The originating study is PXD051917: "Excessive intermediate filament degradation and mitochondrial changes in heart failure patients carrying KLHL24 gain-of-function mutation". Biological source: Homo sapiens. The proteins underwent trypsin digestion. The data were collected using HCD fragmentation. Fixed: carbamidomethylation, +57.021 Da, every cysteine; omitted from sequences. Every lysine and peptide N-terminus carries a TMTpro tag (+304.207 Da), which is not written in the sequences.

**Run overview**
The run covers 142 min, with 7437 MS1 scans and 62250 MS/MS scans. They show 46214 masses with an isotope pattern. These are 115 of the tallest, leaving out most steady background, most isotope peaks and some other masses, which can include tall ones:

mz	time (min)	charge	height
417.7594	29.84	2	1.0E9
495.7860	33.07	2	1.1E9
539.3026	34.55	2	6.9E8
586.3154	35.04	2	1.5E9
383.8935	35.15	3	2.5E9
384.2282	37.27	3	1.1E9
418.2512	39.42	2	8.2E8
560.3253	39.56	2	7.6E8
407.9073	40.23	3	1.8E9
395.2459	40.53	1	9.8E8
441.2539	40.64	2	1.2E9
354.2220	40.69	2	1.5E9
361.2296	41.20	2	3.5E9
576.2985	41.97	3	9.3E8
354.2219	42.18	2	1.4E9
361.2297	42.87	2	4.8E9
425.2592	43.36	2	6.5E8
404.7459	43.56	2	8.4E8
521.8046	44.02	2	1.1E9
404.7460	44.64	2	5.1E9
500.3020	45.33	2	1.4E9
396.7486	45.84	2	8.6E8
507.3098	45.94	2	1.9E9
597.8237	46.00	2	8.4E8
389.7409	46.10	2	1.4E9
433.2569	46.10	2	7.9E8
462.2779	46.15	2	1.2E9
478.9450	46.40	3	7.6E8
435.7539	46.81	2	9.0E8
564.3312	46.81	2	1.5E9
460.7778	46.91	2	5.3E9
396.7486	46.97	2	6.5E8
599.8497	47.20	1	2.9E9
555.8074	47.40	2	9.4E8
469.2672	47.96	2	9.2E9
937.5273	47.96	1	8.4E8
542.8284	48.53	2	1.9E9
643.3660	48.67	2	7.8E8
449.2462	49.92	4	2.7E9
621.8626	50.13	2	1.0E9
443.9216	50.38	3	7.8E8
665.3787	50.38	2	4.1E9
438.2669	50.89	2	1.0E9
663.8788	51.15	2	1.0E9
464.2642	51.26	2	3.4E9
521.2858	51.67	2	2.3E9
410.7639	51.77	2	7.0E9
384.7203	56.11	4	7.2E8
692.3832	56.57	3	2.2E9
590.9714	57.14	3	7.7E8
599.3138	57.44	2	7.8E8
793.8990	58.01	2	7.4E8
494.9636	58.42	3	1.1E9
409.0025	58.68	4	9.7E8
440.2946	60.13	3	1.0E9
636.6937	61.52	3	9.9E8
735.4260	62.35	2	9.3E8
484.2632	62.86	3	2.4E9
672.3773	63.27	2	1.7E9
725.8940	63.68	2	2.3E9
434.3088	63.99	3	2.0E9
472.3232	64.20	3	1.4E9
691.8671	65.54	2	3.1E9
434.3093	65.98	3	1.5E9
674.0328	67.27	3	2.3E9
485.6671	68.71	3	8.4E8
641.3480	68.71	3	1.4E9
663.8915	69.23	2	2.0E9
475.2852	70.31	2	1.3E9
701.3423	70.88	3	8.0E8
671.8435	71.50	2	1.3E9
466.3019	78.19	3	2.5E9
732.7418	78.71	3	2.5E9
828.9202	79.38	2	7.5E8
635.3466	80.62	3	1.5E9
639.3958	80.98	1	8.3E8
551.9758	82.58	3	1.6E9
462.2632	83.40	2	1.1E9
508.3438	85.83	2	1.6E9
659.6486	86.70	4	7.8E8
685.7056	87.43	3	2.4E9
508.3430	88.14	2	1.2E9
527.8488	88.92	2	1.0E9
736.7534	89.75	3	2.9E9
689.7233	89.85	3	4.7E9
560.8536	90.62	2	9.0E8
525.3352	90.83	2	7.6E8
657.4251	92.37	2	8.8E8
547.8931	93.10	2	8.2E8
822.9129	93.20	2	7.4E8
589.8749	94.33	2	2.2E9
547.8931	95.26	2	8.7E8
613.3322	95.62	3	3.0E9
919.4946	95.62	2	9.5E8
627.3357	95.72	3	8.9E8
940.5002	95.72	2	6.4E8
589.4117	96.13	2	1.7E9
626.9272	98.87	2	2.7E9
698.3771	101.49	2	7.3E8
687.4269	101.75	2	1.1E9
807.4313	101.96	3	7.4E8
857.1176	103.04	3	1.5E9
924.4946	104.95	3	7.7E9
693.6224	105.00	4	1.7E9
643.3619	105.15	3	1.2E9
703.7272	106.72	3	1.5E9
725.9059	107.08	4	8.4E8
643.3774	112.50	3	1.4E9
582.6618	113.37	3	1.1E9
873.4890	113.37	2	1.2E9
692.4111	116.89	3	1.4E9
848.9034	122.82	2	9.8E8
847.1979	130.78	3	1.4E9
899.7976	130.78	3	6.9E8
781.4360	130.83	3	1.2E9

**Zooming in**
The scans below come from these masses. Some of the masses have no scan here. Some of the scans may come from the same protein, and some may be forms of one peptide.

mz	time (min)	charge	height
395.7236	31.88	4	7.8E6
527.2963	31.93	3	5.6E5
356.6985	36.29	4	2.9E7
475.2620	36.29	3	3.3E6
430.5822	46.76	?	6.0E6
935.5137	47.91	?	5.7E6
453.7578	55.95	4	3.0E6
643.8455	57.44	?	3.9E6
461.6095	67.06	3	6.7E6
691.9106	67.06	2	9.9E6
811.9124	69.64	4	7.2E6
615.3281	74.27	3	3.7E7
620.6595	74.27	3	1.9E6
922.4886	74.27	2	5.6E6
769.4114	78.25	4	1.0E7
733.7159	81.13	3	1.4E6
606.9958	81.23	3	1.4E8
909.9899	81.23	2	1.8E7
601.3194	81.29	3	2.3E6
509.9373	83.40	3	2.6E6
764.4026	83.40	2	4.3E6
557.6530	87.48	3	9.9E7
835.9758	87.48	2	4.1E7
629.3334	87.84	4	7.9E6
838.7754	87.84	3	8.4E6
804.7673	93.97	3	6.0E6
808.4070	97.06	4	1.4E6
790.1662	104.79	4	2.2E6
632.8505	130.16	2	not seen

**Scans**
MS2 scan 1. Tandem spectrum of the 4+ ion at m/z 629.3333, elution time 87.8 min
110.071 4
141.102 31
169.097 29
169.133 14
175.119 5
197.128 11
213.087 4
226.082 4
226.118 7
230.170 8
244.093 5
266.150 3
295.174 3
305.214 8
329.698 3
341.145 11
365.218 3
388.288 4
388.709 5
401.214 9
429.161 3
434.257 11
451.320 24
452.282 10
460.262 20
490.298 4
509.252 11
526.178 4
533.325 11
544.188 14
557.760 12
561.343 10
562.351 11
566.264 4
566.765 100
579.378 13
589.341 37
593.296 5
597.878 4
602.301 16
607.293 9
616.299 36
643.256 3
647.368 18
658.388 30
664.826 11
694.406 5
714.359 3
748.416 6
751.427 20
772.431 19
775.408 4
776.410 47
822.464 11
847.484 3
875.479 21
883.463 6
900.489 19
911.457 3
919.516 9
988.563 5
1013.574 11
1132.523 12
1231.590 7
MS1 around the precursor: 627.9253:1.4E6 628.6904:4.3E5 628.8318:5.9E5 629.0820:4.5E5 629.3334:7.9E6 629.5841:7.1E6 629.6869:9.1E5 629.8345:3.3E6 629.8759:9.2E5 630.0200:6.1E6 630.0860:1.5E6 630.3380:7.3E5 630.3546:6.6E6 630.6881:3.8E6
Peaks accounted for: 451.32 (y1 +K) | 579.38 (y2 +Q) | 694.41 (y3 +D) | 751.43 (y4 +G) | 822.46 (y5 +A) | 919.52 (y6 +P) | 460.26 (y6^2) | 452.28 (b1 +F) | 589.34 (b2 +H) | 295.17 (b2^2) | 401.21 (b4^2 +PD) | 509.25 (b6^2 +TD) | 1132.52 (b7 +D) | 566.77 (b7^2) | 1231.59 (b8 +V) | 616.30 (b8^2) | 664.83 (b9^2 +P) | 714.36 (b10^2 +V) | 562.35 (y2-17) | 557.76 (b7-18^2) | 607.29 (b8-18^2) | 561.34 (a2) | 141.10 (int. PA-28) | 169.10 (int. PA) | 169.13 (int. VP-28) | 197.13 (int. VP) | 213.09 (int. PD) | 226.12 (int. PAG) | 244.09 (int. DQ) | 266.15 (int. PAP) | 341.15 (int. PAGD) | 365.22 (int. PVPA) | 429.16 (int. PDTD) | 544.19 (int. PDTDD) | 643.26 (int. PDTDDV) | 110.07 (immonium H) | 305.21 (intact tag)
Putative peptide: FHPDTDDVPVPAPAGDQK (prob. 0.99)
Protein: Nucleobindin-1 (NUCB1, Q02818)
Probably co-isolated: EVNEVIQNPATITR (3+, m/z 630.02): 175.12 (y1) | 490.30 (y4) | 533.33 (b2) | 647.37 (b3) | 658.39 (y6) | 772.43 (y7) | 776.41 (b4) | 875.48 (b5) | 900.49 (y8) | 988.56 (b6) | 1013.57 (y9)

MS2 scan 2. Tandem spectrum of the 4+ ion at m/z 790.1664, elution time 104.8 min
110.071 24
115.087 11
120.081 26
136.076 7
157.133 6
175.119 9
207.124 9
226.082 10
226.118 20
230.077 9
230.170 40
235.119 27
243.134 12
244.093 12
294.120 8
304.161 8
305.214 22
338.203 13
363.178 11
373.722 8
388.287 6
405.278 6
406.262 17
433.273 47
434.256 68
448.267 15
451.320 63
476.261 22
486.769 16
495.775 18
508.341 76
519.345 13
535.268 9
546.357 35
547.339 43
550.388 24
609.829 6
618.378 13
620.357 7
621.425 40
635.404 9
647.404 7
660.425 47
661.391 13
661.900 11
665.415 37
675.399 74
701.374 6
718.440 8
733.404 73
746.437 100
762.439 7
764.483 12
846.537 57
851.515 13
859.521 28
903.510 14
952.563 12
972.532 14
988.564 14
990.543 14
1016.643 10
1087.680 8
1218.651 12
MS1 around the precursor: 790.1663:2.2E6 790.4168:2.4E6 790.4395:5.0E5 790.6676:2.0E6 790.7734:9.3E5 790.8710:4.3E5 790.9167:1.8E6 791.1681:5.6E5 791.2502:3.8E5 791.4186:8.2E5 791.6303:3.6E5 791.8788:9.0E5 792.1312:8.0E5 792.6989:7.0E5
Peaks accounted for: 451.32 (y1 +K) | 508.34 (y2 +G) | 621.43 (y3 +L) | 846.54 (y5 +PQ) | 1016.64 (y7 +GL) | 1087.68 (y8 +A) | 433.27 (b1 +Q) | 546.36 (b2 +L) | 675.40 (b3 +E) | 746.44 (b4 +A) | 859.52 (b5 +L) | 988.56 (b6 +E) | 405.28 (a1) | 647.40 (a3) | 718.44 (a4) | 207.12 (int. PH-28) | 226.08 (int. EN-18) | 226.12 (int. PQ) | 230.08 (int. ND) | 235.12 (int. PH) | 243.13 (int. LE) | 244.09 (int. EN) | 363.18 (int. PHAG) | 476.26 (int. PHAGL) | 110.07 (immonium H) | 120.08 (immonium F) | 305.21 (intact tag)
Putative peptide: QLEALENDNFQDDPHAGLPQLGK (prob. 0.99)
Protein: Zinc finger HIT domain-containing protein 1 (ZNHIT1, O43257)
Probably co-isolated: ELIENSLDAGATSVDVK (3+, m/z 790.44): 547.34 (b2) | 550.39 (y2) | 660.43 (b3) | 665.42 (y3) | 764.48 (y4) | 851.52 (y5) | 903.51 (b5) | 952.56 (y6) | 990.54 (b6) | 1218.65 (b8)

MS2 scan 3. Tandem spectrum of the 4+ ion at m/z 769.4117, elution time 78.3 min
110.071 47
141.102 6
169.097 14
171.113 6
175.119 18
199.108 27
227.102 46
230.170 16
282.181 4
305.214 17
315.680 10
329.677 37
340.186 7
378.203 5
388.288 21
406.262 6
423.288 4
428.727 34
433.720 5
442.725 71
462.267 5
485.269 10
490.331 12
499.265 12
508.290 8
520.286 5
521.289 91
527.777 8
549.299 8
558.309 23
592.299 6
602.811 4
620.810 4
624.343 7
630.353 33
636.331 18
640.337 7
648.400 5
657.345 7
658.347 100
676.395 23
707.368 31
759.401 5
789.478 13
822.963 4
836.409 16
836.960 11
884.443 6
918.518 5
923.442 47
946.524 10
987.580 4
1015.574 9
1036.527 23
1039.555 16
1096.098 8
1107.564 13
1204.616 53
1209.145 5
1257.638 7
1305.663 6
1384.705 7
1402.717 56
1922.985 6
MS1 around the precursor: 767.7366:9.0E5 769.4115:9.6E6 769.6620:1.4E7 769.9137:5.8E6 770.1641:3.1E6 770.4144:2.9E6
Peaks accounted for: 175.12 (y1 +R) | 462.27 (y4 +SSI) | 549.30 (y5 +S) | 636.33 (y6 +S) | 707.37 (y7 +A) | 836.41 (y8 +E) | 923.44 (y9 +S) | 1036.53 (y10 +L) | 1107.56 (y11 +A) | 1204.62 (y12 +P) | 602.81 (y12^2) | 1305.66 (y13 +T) | 1402.72 (y14 +P) | 946.52 (y16^2 +GK) | 1039.56 (y18^2 +GE) | 1096.10 (y19^2 +I) | 1209.15 (y21^2 +PE) | 406.26 (b1 +T) | 521.29 (b2 +D) | 658.35 (b3 +H) | 329.68 (b3^2) | 378.20 (b4^2 +P) | 884.44 (b5 +E) | 442.73 (b5^2) | 499.27 (b6^2 +I) | 527.78 (b7^2 +G) | 592.30 (b8^2 +E) | 620.81 (b9^2 +G) | 836.96 (b10^2 +K) | 558.31 (b10^3) | 624.34 (b12^3 +PT) | 1384.71 (y14-18) | 640.34 (b3-18) | 433.72 (b5-18^2) | 630.35 (a3) | 141.10 (int. PA-28) | 169.10 (int. PA) | 171.11 (int. IG) | 199.11 (int. PT) | 227.10 (int. PE) | 282.18 (int. PAL) | 340.19 (int. PEI) | 490.33 (int. GK) | 676.40 (int. GEGK) | 110.07 (immonium H) | 305.21 (intact tag)
Putative peptide: TDHPEIGEGKPTPALSEASSSSIR (prob. 0.99)
Protein: a variant or close relative of MICOS complex subunit MIC60 (IMMT, Q16891)

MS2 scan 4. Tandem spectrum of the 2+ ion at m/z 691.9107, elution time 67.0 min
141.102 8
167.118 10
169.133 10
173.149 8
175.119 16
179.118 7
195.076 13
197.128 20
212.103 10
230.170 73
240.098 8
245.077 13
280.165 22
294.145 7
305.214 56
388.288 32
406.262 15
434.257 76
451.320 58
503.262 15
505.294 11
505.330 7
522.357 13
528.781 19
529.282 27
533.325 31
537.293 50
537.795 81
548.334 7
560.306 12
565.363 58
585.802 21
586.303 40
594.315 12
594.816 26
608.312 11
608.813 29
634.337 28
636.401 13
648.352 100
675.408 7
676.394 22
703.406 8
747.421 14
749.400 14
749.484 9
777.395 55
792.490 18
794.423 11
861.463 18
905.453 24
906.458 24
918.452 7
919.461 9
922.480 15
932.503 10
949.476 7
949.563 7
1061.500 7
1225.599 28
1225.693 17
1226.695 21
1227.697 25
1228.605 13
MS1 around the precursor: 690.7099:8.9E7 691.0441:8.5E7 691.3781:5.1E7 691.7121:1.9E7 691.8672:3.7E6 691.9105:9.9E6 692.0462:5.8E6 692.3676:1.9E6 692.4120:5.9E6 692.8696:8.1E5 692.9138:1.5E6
Peaks accounted for: 451.32 (y1 +K) | 522.36 (y2 +A) | 636.40 (y3 +N) | 749.48 (y4 +L) | 949.56 (y6 +AE) | 434.26 (b1 +E) | 505.29 (b2 +A) | 634.34 (b3 +E) | 747.42 (b4 +L) | 861.46 (b5 +N) | 932.50 (b6 +A) | 505.33 (y2-17) | 406.26 (a1) | 305.21 (intact tag)
Putative peptide: EAELNAK (prob. 0.99)
Protein: Nucleobindin-1 (NUCB1, Q02818)

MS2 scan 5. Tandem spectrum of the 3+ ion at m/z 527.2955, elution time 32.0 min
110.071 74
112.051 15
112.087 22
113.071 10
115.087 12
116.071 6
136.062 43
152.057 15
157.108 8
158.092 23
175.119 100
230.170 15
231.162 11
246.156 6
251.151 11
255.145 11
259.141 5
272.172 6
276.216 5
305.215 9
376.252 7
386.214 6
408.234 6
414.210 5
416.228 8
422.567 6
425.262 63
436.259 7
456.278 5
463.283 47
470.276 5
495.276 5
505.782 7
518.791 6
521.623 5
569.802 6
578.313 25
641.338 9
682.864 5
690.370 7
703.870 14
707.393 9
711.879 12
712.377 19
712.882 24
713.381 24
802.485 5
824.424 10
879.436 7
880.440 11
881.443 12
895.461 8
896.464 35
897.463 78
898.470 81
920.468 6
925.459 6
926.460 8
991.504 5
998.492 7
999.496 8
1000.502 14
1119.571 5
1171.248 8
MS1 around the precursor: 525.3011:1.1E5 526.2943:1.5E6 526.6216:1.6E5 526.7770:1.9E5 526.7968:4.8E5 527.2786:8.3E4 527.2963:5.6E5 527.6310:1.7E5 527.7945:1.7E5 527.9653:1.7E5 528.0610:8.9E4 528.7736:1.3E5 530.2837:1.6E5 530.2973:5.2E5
Peaks accounted for: 175.12 (y1 +R) | 425.26 (y3 +HL) | 641.34 (y5 +TD) | 920.47 (y8 +AAH) | 991.50 (y9 +A) | 1119.57 (y10 +Q) | 231.16 (b1^2 +R) | 802.49 (b5) | 470.28 (b6^2 +H) | 578.31 (b8^2 +TD) | 157.11 (y1-18) | 158.09 (y1-17) | 408.23 (y3-17) | 569.80 (b8-17^2) | 521.62 (p-17^3) | 110.07 (immonium H) | 112.09 (immonium R-17) | 305.22 (intact tag)
Putative peptide: RQAAAHTDHLR (prob. 0.99)
Protein: MICOS complex subunit MIC60 (IMMT, Q16891)

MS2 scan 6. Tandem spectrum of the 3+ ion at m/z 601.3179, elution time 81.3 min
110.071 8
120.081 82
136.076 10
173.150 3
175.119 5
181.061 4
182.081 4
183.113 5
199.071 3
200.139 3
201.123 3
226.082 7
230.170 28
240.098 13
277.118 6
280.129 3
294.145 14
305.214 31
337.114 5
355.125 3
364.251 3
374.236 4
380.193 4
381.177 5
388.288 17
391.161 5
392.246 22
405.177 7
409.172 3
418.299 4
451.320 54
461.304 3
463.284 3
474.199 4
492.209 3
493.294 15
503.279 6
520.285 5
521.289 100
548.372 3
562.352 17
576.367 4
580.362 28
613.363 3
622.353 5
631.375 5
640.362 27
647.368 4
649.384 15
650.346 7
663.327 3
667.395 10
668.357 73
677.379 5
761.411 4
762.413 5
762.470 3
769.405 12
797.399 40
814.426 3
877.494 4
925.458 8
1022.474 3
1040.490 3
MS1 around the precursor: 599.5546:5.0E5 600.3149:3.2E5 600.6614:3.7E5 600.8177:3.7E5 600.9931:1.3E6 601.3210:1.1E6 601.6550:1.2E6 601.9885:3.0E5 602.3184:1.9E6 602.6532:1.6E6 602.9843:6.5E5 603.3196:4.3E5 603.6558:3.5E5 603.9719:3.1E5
Peaks accounted for: 451.32 (y1 +K) | 580.36 (y2 +E) | 667.40 (y3 +S) | 877.49 (y5 +N[Ammonia-loss]L) | 503.28 (y6^2 +Q) | 392.25 (b1 +S) | 521.29 (b2 +E) | 668.36 (b3 +F) | 797.40 (b4 +E) | 925.46 (b5 +Q) | 1022.47 (b6 +N[Ammonia-loss]) | 562.35 (y2-18) | 649.38 (y3-18) | 762.47 (y4-18) | 650.35 (b3-18) | 364.25 (a1) | 493.29 (a2) | 640.36 (a3) | 769.41 (a4) | 183.11 (int. LS-18) | 201.12 (int. LS) | 226.08 (int. QN[Ammonia-loss]) | 277.12 (int. EF) | 337.11 (int. EQN[Ammonia-loss]-18) | 355.13 (int. EQN[Ammonia-loss]) | 405.18 (int. FEQ) | 120.08 (immonium F) | 305.21 (intact tag)
Putative peptide: SEFEQN[Ammonia-loss]LSEK (prob. 0.75)
Protein: MICOS complex subunit MIC60 (IMMT, Q16891), if the peptide is right

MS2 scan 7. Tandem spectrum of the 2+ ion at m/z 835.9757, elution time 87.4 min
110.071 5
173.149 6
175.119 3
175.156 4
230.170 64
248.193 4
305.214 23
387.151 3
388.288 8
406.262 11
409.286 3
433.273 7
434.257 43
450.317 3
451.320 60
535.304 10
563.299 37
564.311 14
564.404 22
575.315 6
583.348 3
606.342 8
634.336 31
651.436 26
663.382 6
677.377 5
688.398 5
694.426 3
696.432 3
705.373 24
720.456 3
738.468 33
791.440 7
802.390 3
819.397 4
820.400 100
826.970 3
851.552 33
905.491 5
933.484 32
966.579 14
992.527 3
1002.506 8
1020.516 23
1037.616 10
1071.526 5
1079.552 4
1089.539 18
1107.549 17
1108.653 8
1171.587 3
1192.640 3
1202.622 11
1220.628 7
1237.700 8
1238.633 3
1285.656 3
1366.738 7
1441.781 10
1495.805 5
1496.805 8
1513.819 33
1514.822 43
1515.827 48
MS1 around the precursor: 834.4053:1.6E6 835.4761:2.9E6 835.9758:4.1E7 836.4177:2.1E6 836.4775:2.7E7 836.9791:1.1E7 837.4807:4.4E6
Peaks accounted for: 451.32 (y1 +K) | 564.40 (y2 +L) | 651.44 (y3 +S) | 738.47 (y4 +S) | 851.55 (y5 +L) | 966.58 (y6 +D) | 1037.62 (y7 +A) | 1108.65 (y8 +A) | 1237.70 (y9 +E) | 434.26 (b1 +E) | 563.30 (b2 +E) | 634.34 (b3 +A) | 705.37 (b4 +A) | 820.40 (b5 +D) | 933.48 (b6 +L) | 1020.52 (b7 +S) | 1107.55 (b8 +S) | 1220.63 (b9 +L) | 720.46 (y4-18) | 802.39 (b5-18) | 1002.51 (b7-18) | 1089.54 (b8-18) | 1202.62 (b9-18) | 406.26 (a1) | 535.30 (a2) | 606.34 (a3) | 677.38 (a4) | 905.49 (a6) | 992.53 (a7) | 1079.55 (a8) | 1192.64 (a9) | 826.97 (p-18^2) | 387.15 (int. EAAD) | 305.21 (intact tag)
Putative peptide: EEAADLSSLK (prob. 0.99)
Protein: Peroxiredoxin-like 2A (PRXL2A, Q9BRX8)
Probably co-isolated: QMVQVSDQDMNTHLAEISR (3+, m/z 836.08): 175.12 (y1) | 564.31 (b2) | 575.32 (y5) | 663.38 (b3) | 688.40 (y6) | 791.44 (b4) | 1171.59 (y10)

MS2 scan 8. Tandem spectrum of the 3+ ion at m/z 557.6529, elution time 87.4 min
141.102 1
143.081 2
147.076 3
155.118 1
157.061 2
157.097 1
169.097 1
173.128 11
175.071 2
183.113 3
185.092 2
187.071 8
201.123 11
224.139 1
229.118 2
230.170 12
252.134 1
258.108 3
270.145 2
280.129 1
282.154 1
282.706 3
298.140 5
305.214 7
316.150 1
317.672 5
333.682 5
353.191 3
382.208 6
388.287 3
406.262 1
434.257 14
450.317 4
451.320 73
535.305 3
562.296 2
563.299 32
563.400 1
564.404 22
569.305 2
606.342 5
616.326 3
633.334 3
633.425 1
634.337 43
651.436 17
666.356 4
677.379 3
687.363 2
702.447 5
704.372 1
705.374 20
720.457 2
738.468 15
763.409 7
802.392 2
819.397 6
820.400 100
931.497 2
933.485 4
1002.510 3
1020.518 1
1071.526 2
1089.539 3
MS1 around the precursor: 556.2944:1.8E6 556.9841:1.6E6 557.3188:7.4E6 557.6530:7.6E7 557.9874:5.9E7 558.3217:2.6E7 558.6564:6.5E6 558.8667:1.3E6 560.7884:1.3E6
The same neutral mass as scan 7, in a different charge state and at about the same time. Shared peaks include that scan's b4, b5, b6, b7, y1, y2, y3 and y4.
Peaks accounted for: 451.32 (y1 +K) | 564.40 (y2 +L) | 282.71 (y2^2) | 651.44 (y3 +S) | 738.47 (y4 +S) | 434.26 (b1 +E) | 563.30 (b2 +E) | 634.34 (b3 +A) | 705.37 (b4 +A) | 820.40 (b5 +D) | 933.49 (b6 +L) | 1020.52 (b7 +S) | 633.43 (y3-18) | 720.46 (y4-18) | 616.33 (b3-18) | 687.36 (b4-18) | 802.39 (b5-18) | 1002.51 (b7-18) | 1089.54 (b8-18) | 406.26 (a1) | 535.31 (a2) | 606.34 (a3) | 677.38 (a4) | 143.08 (int. AA) | 147.08 (int. SS-28) | 157.06 (int. SS-18) | 173.13 (int. LS-28) | 175.07 (int. SS) | 183.11 (int. LS-18) | 187.07 (int. AD) | 201.12 (int. LS) | 229.12 (int. DL) | 258.11 (int. AAD) | 298.14 (int. DLS-18) | 316.15 (int. DLS) | 305.21 (intact tag)
Putative peptide: EEAADLSSLK (prob. 0.99)
Protein: Peroxiredoxin-like 2A (PRXL2A, Q9BRX8)

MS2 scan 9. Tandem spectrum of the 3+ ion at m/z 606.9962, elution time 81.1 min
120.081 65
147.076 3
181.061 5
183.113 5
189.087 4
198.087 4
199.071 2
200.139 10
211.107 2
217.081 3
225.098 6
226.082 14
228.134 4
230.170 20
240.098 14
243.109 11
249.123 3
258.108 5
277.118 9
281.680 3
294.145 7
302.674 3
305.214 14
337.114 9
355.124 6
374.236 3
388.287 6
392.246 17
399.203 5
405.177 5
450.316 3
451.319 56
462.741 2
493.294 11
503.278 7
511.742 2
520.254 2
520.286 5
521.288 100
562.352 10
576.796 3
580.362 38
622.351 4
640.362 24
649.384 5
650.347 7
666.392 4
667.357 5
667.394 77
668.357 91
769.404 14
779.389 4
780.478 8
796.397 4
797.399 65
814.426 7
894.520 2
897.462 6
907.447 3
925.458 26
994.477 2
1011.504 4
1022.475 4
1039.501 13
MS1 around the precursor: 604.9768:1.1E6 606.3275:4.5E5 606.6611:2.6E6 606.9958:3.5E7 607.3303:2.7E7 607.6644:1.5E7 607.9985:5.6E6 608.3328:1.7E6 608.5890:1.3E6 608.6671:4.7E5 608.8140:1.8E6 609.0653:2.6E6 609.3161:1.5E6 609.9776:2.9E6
Peaks accounted for: 451.32 (y1 +K) | 580.36 (y2 +E) | 667.39 (y3 +S) | 780.48 (y4 +L) | 894.52 (y5 +N) | 392.25 (b1 +S) | 521.29 (b2 +E) | 668.36 (b3 +F) | 797.40 (b4 +E) | 925.46 (b5 +Q) | 1039.50 (b6 +N) | 562.35 (y2-18) | 281.68 (y2-18^2) | 649.38 (y3-18) | 503.28 (b2-18) | 650.35 (b3-18) | 779.39 (b4-18) | 907.45 (b5-18) | 1022.48 (b6-17) | 493.29 (a2) | 640.36 (a3) | 769.40 (a4) | 897.46 (a5) | 1011.50 (a6) | 189.09 (int. SE-28) | 199.07 (int. SE-18) | 200.14 (int. NL-28) | 217.08 (int. SE) | 228.13 (int. NL) | 240.10 (int. EQ-18) | 243.11 (int. QN) | 249.12 (int. EF-28) | 258.11 (int. EQ) | 277.12 (int. EF) | 405.18 (int. FEQ) | 120.08 (immonium F) | 305.21 (intact tag)
Putative peptide: SEFEQNLSEK (prob. 0.99)
Protein: MICOS complex subunit MIC60 (IMMT, Q16891)

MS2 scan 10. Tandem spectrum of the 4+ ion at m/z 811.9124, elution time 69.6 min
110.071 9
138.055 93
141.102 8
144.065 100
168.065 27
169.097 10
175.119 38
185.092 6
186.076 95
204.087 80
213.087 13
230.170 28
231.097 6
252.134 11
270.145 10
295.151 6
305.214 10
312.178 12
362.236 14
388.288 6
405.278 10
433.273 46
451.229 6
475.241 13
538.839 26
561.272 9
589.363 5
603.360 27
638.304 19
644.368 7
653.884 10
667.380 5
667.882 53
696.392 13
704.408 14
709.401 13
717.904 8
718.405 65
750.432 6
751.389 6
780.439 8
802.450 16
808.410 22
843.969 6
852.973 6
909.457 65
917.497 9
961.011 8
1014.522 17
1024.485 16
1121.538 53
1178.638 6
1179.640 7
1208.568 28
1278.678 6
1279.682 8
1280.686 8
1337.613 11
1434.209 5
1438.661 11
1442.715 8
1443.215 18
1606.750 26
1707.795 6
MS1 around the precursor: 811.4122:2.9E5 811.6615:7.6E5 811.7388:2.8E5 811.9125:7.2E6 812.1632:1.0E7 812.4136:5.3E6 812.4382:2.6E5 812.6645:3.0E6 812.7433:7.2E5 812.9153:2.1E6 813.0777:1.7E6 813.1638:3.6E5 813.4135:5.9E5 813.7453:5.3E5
Peaks accounted for: 175.12 (y1 +R) | 312.18 (y2 +H) | 475.24 (y3 +Y) | 638.30 (y4 +Y) | 751.39 (y5 +L) | 808.41 (y6 +G) | 270.15 (y6^3) | 909.46 (y7 +T) | 1024.49 (y8 +D) | 1121.54 (y9 +P) | 561.27 (y9^2) | 1208.57 (y10 +S) | 1337.61 (y11 +E) | 1438.66 (y12 +T) | 1606.75 (y14 +PA) | 1707.80 (y15 +T) | 362.24 (b1 +G) | 433.27 (b2 +A) | 644.37 (b4 +PN) | 538.84 (b5^2 +K) | 603.36 (b6^2 +E) | 667.88 (b7^2 +E) | 718.41 (b8^2 +T) | 802.45 (b10^2 +PA) | 852.97 (b11^2 +T) | 917.50 (b12^2 +E) | 961.01 (b13^2 +S) | 1434.21 (b21^2) | 295.15 (y2-17) | 709.40 (b8-18^2) | 843.97 (b11-18^2) | 405.28 (a2) | 138.06 (oxonium HexNAc fragment) | 144.07 (oxonium HexNAc fragment) | 168.07 (oxonium HexNAc-2H2O) | 186.08 (oxonium HexNAc-H2O) | 204.09 (oxonium HexNAc) | 1014.52 (Y0^3) | 141.10 (int. AP-28) | 169.10 (int. AP) | 185.09 (int. SP) | 213.09 (int. PD) | 231.10 (int. ET) | 110.07 (immonium H) | 305.21 (intact tag)
Putative peptide: GAPNKEETPATESPDTGLYYHR + O-linked sugar of composition HexNAc1 (+203.079 Da) (site open) (prob. 0.90)
Protein: Nucleobindin-1 (NUCB1, Q02818)

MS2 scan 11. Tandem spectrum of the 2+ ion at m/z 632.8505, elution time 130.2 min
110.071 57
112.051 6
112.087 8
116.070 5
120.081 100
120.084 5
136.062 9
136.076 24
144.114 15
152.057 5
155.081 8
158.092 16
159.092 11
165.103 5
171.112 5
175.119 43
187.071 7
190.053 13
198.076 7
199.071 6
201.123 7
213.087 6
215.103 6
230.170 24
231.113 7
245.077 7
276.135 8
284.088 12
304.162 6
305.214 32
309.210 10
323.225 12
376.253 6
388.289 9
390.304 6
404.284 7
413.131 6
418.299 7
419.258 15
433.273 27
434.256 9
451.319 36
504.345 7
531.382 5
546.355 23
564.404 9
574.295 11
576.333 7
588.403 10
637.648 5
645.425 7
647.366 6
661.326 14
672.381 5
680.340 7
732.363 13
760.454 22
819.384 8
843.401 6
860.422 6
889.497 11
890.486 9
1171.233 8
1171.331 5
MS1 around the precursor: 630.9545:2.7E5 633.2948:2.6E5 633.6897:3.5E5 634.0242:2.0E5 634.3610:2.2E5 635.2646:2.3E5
Peaks accounted for: -
Putative peptide: no reliable match

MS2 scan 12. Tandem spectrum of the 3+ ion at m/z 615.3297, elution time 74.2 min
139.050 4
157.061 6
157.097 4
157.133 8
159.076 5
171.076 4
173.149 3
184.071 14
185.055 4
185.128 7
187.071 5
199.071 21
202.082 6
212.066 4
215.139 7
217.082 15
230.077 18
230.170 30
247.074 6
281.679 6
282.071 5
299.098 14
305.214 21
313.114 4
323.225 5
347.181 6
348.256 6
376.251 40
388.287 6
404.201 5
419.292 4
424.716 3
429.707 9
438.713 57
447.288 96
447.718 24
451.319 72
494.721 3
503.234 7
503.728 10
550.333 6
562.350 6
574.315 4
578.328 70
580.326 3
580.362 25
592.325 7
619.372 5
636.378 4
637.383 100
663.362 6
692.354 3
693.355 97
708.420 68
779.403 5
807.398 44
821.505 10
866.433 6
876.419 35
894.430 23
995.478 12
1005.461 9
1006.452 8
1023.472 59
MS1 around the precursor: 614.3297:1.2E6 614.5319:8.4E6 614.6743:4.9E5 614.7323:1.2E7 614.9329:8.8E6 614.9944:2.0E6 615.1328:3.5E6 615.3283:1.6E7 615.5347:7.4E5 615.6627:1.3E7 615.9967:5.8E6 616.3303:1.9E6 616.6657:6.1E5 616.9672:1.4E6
Peaks accounted for: 451.32 (y1 +K) | 580.36 (y2 +E) | 637.38 (y3 +G) | 708.42 (y4 +A) | 821.51 (y5 +I) | 376.25 (b1 +A) | 447.29 (b2 +A) | 578.33 (b3 +M) | 693.36 (b4 +D) | 807.40 (b5 +N) | 894.43 (b6 +S) | 1023.47 (b7 +E) | 562.35 (y2-18) | 281.68 (y2-18^2) | 619.37 (y3-18) | 876.42 (b6-18) | 1005.46 (b7-18) | 1006.45 (b7-17) | 348.26 (a1) | 419.29 (a2) | 550.33 (a3) | 779.40 (a5) | 866.43 (a6) | 995.48 (a7) | 157.13 (int. IA-28) | 159.08 (int. GE-28) | 184.07 (int. NS-18) | 185.13 (int. IA) | 187.07 (int. GE) | 199.07 (int. SE-18) | 202.08 (int. NS) | 217.08 (int. SE) | 230.08 (int. DN) | 247.07 (int. MD) | 305.21 (intact tag)
Putative peptide: AAMDNSEIAGEK (prob. 0.99)
Protein: MICOS complex subunit MIC60 (IMMT, Q16891)

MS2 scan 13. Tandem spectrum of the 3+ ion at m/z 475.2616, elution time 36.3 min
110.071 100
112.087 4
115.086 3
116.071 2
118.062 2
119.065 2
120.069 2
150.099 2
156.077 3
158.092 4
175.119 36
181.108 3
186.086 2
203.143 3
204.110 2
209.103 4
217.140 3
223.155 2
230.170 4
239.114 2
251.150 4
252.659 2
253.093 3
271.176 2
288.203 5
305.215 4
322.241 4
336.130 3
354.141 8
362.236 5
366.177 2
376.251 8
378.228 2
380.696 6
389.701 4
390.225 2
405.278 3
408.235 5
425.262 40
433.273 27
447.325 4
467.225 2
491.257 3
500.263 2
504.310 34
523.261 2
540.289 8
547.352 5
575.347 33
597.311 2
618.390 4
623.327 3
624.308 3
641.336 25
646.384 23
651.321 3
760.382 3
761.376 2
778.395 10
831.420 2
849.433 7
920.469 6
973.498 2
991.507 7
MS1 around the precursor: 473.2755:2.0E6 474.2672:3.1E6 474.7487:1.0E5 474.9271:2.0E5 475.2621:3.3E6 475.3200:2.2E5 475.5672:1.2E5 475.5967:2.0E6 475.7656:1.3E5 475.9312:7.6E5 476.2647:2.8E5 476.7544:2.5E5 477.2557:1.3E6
Compared with scan 5, the neutral mass is about 156.10 Da lighter. The peaks in common include scan 5's y1, y3, y5, y8 and y9. Shifted by that mass, divided by the ion's charge: scan 5's b5 to 646.38 (b4 here), b8^2 to 500.26 (b7^2 here).
Peaks accounted for: 175.12 (y1 +R) | 288.20 (y2 +L) | 425.26 (y3 +H) | 540.29 (y4 +D) | 641.34 (y5 +T) | 778.40 (y6 +H) | 389.70 (y6^2) | 849.43 (y7 +A) | 920.47 (y8 +A) | 991.51 (y9 +A) | 433.27 (b1 +Q) | 504.31 (b2 +A) | 575.35 (b3 +A) | 646.38 (b4 +A) | 500.26 (b7^2 +HTD) | 158.09 (y1-17) | 271.18 (y2-17) | 408.24 (y3-17) | 523.26 (y4-17) | 623.33 (y5-18) | 624.31 (y5-17) | 760.38 (y6-18) | 761.38 (y6-17) | 380.70 (y6-18^2) | 831.42 (y7-18) | 973.50 (y9-18) | 491.26 (b7-18^2) | 405.28 (a1) | 547.35 (a3) | 618.39 (a4) | 181.11 (int. AH-28) | 209.10 (int. AH) | 223.16 (int. HL-28) | 239.11 (int. HT) | 251.15 (int. HL) | 253.09 (int. DH) | 336.13 (int. HTD-18) | 354.14 (int. HTD) | 366.18 (int. DHL) | 467.23 (int. TDHL) | 110.07 (immonium H) | 112.09 (immonium R-17) | 305.22 (intact tag)
Putative peptide: QAAAHTDHLR (prob. 0.99)
Protein: MICOS complex subunit MIC60 (IMMT, Q16891)

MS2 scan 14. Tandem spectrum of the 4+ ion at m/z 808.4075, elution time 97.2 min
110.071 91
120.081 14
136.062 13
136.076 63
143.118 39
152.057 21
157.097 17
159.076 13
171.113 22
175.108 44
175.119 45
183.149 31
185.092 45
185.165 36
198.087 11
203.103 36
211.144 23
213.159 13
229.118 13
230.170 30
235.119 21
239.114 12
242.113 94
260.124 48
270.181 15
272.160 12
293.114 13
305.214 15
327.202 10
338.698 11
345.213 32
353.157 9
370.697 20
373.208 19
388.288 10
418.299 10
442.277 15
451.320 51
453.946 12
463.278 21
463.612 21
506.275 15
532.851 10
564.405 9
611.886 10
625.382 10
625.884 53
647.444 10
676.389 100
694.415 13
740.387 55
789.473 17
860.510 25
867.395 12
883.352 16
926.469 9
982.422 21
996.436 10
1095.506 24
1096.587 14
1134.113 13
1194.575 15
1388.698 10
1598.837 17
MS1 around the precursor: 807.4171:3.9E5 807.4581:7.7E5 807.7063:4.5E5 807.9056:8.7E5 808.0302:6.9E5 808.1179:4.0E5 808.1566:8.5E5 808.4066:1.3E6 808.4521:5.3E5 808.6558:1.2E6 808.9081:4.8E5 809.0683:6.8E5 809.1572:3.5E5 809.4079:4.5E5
Peaks accounted for: -
Putative peptide: none found

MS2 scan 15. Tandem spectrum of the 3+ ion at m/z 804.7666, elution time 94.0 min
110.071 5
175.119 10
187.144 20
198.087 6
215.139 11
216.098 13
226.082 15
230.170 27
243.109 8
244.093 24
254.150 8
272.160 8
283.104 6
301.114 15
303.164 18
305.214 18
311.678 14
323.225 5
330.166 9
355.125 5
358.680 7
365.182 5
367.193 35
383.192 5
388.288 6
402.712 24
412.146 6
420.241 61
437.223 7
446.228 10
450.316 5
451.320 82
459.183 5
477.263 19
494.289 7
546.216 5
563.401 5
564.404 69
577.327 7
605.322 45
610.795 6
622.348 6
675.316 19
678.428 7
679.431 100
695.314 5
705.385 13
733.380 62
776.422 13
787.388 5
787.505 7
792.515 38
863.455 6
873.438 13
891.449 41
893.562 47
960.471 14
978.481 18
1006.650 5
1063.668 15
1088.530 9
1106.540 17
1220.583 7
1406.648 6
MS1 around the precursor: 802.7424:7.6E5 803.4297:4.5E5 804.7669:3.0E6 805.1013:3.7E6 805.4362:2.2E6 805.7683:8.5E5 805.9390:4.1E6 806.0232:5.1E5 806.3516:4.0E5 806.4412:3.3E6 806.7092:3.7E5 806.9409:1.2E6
Peaks accounted for: -
Putative peptide: unidentified

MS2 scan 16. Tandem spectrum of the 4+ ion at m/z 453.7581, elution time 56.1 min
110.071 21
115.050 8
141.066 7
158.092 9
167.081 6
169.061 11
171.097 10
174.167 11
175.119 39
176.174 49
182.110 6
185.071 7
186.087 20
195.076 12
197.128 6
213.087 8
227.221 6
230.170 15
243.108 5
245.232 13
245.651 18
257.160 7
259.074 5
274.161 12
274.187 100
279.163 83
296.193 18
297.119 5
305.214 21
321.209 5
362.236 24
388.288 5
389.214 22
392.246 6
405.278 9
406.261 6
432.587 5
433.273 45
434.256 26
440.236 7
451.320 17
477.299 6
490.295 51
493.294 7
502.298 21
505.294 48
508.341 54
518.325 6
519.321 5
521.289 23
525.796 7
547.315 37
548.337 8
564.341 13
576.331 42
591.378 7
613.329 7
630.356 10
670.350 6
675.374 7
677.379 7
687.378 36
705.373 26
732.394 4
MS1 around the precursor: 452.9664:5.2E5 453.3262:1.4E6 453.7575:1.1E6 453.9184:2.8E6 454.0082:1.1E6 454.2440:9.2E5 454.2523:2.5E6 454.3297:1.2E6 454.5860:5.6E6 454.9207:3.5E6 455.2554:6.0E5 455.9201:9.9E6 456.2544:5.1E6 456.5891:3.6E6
Peaks accounted for: 451.32 (y1 +K) | 525.80 (y6^2) | 392.25 (b1 +S) | 521.29 (b2 +E) | 493.29 (a2) | 305.21 (intact tag)
Putative peptide: SEIQAEQDRK (prob. 0.70)
Protein: MICOS complex subunit MIC60 (IMMT, Q16891), if the peptide is right

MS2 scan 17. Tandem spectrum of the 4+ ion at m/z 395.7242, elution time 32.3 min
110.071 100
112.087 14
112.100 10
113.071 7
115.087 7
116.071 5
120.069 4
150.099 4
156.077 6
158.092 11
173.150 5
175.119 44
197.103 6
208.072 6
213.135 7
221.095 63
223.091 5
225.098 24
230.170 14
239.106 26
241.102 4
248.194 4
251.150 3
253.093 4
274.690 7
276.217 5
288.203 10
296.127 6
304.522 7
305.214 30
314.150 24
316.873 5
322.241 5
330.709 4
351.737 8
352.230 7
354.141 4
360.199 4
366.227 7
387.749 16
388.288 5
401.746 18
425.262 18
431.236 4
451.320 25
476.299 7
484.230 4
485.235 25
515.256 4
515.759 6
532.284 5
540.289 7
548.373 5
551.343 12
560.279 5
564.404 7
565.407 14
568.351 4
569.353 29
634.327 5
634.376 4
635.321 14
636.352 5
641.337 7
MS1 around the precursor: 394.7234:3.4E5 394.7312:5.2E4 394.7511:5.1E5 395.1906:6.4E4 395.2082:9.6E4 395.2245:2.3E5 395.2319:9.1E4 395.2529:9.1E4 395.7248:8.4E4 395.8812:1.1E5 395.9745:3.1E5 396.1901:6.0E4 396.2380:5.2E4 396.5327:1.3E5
Same neutral mass as scan 5, in a different charge state and at about the same time. The peaks in common include that scan's y1, y3 and y5.
Peaks accounted for: 175.12 (y1 +R) | 288.20 (y2 +L) | 425.26 (y3 +H) | 213.14 (y3^2) | 540.29 (y4 +D) | 641.34 (y5 +T) | 330.71 (b3^2 +RQA) | 366.23 (b4^2 +A) | 401.75 (b5^2 +A) | 158.09 (y1-17) | 354.14 (int. HTD) | 110.07 (immonium H) | 112.09 (immonium R-17) | 305.21 (intact tag)
Putative peptide: RQAAAHTDHLR (prob. 0.99)
Protein: MICOS complex subunit MIC60 (IMMT, Q16891)

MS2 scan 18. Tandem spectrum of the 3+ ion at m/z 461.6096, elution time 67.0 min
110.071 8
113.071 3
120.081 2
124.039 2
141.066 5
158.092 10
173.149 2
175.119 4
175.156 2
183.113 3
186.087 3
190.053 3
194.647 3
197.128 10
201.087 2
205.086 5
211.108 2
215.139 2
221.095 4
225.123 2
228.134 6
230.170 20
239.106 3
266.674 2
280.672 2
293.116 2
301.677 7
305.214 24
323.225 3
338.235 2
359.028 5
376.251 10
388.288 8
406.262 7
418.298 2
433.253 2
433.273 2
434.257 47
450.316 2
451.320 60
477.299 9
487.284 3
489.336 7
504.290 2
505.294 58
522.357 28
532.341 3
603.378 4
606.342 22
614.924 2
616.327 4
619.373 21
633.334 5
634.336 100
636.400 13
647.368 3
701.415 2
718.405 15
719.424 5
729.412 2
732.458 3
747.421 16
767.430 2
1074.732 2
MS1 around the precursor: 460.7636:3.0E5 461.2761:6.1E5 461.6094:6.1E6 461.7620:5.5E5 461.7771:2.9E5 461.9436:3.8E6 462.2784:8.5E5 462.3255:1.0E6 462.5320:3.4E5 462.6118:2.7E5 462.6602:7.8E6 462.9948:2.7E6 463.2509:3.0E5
The same neutral mass as scan 4, at another charge and at about the same time. Recurring here: scan 4's b1, b2, b3, b4, y1, y2 and y3.
Peaks accounted for: 451.32 (y1 +K) | 522.36 (y2 +A) | 636.40 (y3 +N) | 434.26 (b1 +E) | 505.29 (b2 +A) | 634.34 (b3 +E) | 747.42 (b4 +L) | 619.37 (y3-17) | 732.46 (y4-17) | 487.28 (b2-18) | 616.33 (b3-18) | 729.41 (b4-18) | 406.26 (a1) | 477.30 (a2) | 606.34 (a3) | 719.42 (a4) | 158.09 (int. NA-28) | 186.09 (int. NA) | 201.09 (int. AE) | 228.13 (int. LN) | 305.21 (intact tag)
Putative peptide: EAELNAK (prob. 0.99)
Protein: Nucleobindin-1 (NUCB1, Q02818)

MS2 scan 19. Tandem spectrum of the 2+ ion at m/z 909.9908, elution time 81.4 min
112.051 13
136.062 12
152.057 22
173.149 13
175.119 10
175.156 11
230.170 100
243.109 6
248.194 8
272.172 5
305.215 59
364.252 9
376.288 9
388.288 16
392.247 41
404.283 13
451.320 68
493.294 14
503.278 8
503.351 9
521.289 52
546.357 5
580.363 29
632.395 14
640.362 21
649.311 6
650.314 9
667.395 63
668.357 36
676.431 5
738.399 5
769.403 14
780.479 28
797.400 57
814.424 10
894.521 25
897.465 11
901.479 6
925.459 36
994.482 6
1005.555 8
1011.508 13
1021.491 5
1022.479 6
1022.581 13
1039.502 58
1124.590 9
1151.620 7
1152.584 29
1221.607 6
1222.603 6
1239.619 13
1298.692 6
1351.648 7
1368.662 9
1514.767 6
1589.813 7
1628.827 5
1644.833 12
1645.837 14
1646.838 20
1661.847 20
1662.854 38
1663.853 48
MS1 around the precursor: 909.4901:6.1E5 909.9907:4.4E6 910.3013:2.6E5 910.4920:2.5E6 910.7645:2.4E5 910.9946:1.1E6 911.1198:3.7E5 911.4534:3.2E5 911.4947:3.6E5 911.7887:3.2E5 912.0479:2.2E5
The same neutral mass as scan 9, in a different charge state and at about the same time. The peaks in common include that scan's b4, b5, b6, y1, y2, y3, y4 and y5.
Peaks accounted for: 451.32 (y1 +K) | 580.36 (y2 +E) | 667.40 (y3 +S) | 780.48 (y4 +L) | 894.52 (y5 +N) | 1022.58 (y6 +Q) | 1151.62 (y7 +E) | 1298.69 (y8 +F) | 392.25 (b1 +S) | 521.29 (b2 +E) | 668.36 (b3 +F) | 797.40 (b4 +E) | 925.46 (b5 +Q) | 1039.50 (b6 +N) | 1152.58 (b7 +L) | 1239.62 (b8 +S) | 1368.66 (b9 +E) | 1005.56 (y6-17) | 503.28 (b2-18) | 1021.49 (b6-18) | 1022.48 (b6-17) | 1221.61 (b8-18) | 364.25 (a1) | 493.29 (a2) | 640.36 (a3) | 769.40 (a4) | 897.47 (a5) | 1011.51 (a6) | 1124.59 (a7) | 901.48 (p-17^2) | 243.11 (int. QN) | 305.22 (intact tag) | 1222.60 (b8-18+i)
Putative peptide: SEFEQNLSEK (prob. 0.99)
Protein: MICOS complex subunit MIC60 (IMMT, Q16891)

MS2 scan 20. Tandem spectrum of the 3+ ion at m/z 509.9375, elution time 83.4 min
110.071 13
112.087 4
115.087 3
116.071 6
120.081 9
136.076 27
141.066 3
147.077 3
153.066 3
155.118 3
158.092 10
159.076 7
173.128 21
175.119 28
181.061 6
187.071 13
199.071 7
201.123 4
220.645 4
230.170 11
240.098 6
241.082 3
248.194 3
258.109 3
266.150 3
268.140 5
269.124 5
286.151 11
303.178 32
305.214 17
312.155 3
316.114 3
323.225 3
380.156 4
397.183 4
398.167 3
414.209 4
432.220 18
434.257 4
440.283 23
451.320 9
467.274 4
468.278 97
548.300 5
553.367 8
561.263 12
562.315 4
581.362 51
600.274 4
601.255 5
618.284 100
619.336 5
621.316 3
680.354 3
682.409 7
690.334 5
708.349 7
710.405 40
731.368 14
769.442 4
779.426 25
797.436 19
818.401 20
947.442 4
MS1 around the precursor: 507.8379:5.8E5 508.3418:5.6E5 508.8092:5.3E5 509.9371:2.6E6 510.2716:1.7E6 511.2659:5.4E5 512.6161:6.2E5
Peaks accounted for: 175.12 (y1 +R) | 303.18 (y2 +Q) | 432.22 (y3 +E) | 561.26 (y4 +E) | 618.28 (y5 +G) | 731.37 (y6 +L) | 818.40 (y7 +S) | 947.44 (y8 +E) | 468.28 (b1 +Y) | 581.36 (b2 +L) | 710.41 (b3 +E) | 797.44 (b4 +S) | 158.09 (y1-17) | 286.15 (y2-17) | 414.21 (y3-18) | 600.27 (y5-18) | 601.26 (y5-17) | 779.43 (b4-18) | 440.28 (a1) | 553.37 (a2) | 682.41 (a3) | 769.44 (a4) | 159.08 (int. GE-28) | 173.13 (int. SL-28) | 187.07 (int. GE) | 201.12 (int. SL) | 240.10 (int. EQ-18) | 258.11 (int. EQ) | 316.11 (int. GEE) | 112.09 (immonium R-17) | 136.08 (immonium Y) | 305.21 (intact tag)
Putative peptide: YLESLGEEQR (prob. 0.99)
Protein: Nucleobindin-1 (NUCB1, Q02818)

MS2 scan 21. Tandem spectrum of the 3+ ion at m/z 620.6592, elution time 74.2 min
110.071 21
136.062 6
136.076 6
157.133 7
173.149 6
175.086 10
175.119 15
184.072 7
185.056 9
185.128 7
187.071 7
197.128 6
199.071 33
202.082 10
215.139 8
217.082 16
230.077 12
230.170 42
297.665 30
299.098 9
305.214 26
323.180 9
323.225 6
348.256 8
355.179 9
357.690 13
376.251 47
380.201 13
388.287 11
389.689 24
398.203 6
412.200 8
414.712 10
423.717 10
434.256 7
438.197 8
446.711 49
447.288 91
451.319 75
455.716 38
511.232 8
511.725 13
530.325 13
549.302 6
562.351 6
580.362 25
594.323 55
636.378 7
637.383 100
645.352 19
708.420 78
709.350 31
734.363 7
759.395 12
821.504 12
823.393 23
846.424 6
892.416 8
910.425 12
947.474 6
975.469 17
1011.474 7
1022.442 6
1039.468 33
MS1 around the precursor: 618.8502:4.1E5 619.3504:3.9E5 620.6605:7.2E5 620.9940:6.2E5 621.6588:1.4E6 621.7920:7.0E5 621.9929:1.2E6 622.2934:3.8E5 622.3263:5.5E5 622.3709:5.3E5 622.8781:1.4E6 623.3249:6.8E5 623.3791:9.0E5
Against scan 12, this peptide measures about 15.99 Da heavier. Recurring here: that scan's b1, b2, y1, y2, y3, y4 and y5. Moved by the same mass: scan 12's b3 to 594.32, b4 to 709.35, b5 to 823.39, b6 to 910.43, b7 to 1039.47.
Peaks accounted for: 451.32 (y1 +K) | 580.36 (y2 +E) | 637.38 (y3 +G) | 708.42 (y4 +A) | 821.50 (y5 +I) | 376.25 (b1 +A) | 447.29 (b2 +A) | 594.32 (b3 +M[Oxidation]) | 709.35 (b4 +D) | 823.39 (b5 +N) | 910.43 (b6 +S) | 1039.47 (b7 +E) | 562.35 (y2-18) | 530.33 (b3-64) | 645.35 (b4-64) | 759.40 (b5-64) | 846.42 (b6-64) | 892.42 (b6-18) | 975.47 (b7-64) | 1022.44 (b7-17) | 348.26 (a1) | 1011.47 (a7) | 157.13 (int. IA-28) | 184.07 (int. NS-18) | 185.13 (int. IA) | 187.07 (int. GE) | 199.07 (int. SE-18) | 202.08 (int. NS) | 217.08 (int. SE) | 230.08 (int. DN) | 305.21 (intact tag)
Putative peptide: AAM[Oxidation]DNSEIAGEK (prob. 0.99)
Protein: MICOS complex subunit MIC60 (IMMT, Q16891)

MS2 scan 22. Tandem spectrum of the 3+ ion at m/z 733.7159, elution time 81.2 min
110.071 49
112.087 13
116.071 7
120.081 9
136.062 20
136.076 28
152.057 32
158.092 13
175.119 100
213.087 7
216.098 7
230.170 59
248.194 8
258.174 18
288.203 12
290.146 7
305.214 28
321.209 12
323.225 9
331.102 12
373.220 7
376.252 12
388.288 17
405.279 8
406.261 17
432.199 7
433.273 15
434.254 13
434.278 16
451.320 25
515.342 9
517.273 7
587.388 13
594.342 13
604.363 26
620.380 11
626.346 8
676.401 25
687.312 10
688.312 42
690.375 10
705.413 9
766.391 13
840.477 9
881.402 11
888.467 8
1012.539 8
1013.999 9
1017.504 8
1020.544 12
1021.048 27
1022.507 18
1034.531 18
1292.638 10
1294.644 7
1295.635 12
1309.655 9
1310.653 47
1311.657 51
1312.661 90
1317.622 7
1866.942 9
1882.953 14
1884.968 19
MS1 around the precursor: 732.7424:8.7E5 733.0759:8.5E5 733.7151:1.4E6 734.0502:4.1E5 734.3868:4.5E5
Peaks accounted for: 175.12 (y1 +R) | 515.34 (y4 +AIR) | 258.17 (y4^2) | 1034.53 (y8) | 406.26 (b1 +T) | 594.34 (b3 +TS) | 1294.64 (b10) | 158.09 (y1-17) | 888.47 (y7-17) | 1017.50 (y8-17) | 1317.62 (y11-17) | 112.09 (immonium R-17) | 120.08 (immonium F) | 305.21 (intact tag)
Putative peptide: TTSISAGNEEFQDAIRR (prob. 0.90)
Protein: Centrosomal protein of 76 kDa (CEP76, Q8TAP6)

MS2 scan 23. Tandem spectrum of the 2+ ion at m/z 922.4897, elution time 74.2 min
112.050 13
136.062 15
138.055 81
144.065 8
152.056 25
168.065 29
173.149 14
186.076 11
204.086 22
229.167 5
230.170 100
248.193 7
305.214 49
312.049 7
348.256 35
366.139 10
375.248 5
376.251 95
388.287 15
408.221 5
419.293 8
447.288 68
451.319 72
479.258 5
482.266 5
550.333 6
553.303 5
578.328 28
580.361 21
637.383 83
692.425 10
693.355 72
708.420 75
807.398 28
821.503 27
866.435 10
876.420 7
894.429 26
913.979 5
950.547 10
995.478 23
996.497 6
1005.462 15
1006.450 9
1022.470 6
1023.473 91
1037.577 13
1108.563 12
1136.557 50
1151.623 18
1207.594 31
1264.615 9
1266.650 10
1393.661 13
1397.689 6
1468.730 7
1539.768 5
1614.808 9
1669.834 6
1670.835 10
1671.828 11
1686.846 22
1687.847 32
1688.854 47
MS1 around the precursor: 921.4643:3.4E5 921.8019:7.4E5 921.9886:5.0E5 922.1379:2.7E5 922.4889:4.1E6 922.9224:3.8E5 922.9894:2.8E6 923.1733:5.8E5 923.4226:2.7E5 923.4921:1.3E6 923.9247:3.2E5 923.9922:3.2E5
Same neutral mass as scan 12, at another charge and at about the same time. Shared peaks include that scan's b5, b6, b7, y1, y2, y3, y4 and y5.
Peaks accounted for: 451.32 (y1 +K) | 580.36 (y2 +E) | 637.38 (y3 +G) | 708.42 (y4 +A) | 821.50 (y5 +I) | 950.55 (y6 +E) | 1037.58 (y7 +S) | 1151.62 (y8 +N) | 1266.65 (y9 +D) | 1397.69 (y10 +M) | 1468.73 (y11 +A) | 376.25 (b1 +A) | 447.29 (b2 +A) | 578.33 (b3 +M) | 693.36 (b4 +D) | 807.40 (b5 +N) | 894.43 (b6 +S) | 1023.47 (b7 +E) | 1136.56 (b8 +I) | 1207.59 (b9 +A) | 1264.62 (b10 +G) | 1393.66 (b11 +E) | 876.42 (b6-18) | 1005.46 (b7-18) | 1006.45 (b7-17) | 348.26 (a1) | 419.29 (a2) | 550.33 (a3) | 866.44 (a6) | 995.48 (a7) | 1108.56 (a8) | 913.98 (p-17^2) | 305.21 (intact tag)
Putative peptide: AAMDNSEIAGEK (prob. 0.99)
Protein: MICOS complex subunit MIC60 (IMMT, Q16891)

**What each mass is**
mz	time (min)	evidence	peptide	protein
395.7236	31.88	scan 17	RQAAAHTDHLR	IMMT
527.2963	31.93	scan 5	RQAAAHTDHLR	IMMT
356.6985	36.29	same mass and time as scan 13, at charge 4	QAAAHTDHLR	IMMT
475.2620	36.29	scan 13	QAAAHTDHLR	IMMT
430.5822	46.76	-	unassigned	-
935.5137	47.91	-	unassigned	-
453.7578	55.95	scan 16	SEIQAEQDRK (uncertain)	IMMT, if the peptide is right
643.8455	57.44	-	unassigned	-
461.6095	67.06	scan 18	EAELNAK	NUCB1
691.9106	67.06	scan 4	EAELNAK	NUCB1
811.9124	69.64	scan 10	GAPNKEETPATESPDTGLYYHR, carrying O-linked sugar of composition HexNAc1 (+203.079 Da) at an undetermined site	NUCB1
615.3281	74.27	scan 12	AAMDNSEIAGEK	IMMT
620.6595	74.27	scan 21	AAM[Oxidation]DNSEIAGEK	IMMT
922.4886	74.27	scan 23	AAMDNSEIAGEK	IMMT
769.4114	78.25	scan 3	TDHPEIGEGKPTPALSEASSSSIR	a variant or close relative of IMMT
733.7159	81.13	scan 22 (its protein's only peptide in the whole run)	TTSISAGNEEFQDAIRR	CEP76 (rests on one peptide)
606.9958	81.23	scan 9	SEFEQNLSEK	IMMT
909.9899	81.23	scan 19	SEFEQNLSEK	IMMT
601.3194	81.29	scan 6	SEFEQN[Ammonia-loss]LSEK (uncertain)	IMMT, if the peptide is right
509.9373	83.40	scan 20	YLESLGEEQR	NUCB1
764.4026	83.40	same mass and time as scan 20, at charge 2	YLESLGEEQR	NUCB1
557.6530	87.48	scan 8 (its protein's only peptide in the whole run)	EEAADLSSLK	PRXL2A (rests on one peptide)
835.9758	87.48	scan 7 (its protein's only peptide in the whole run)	EEAADLSSLK	PRXL2A (rests on one peptide)
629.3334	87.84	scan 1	FHPDTDDVPVPAPAGDQK	NUCB1
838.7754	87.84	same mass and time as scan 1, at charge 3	FHPDTDDVPVPAPAGDQK	NUCB1
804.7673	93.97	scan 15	unassigned	-
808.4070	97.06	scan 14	unassigned	-
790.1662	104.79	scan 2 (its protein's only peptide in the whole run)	QLEALENDNFQDDPHAGLPQLGK	ZNHIT1 (rests on one peptide)
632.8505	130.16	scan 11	unassigned	-

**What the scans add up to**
- Scans 1, 4, 10, 18 and 20: 4 peptides of Nucleobindin-1 (NUCB1, Q02818). These scans cover residues 32-53, 190-199, 358-364 and 422-439 of its 461 residues.
- Scans 3, 5, 9, 12, 13, 17, 19, 21 and 23: 5 peptides of MICOS complex subunit MIC60 (IMMT, Q16891) or of its close relatives. Scans 6 and 16 may belong here too.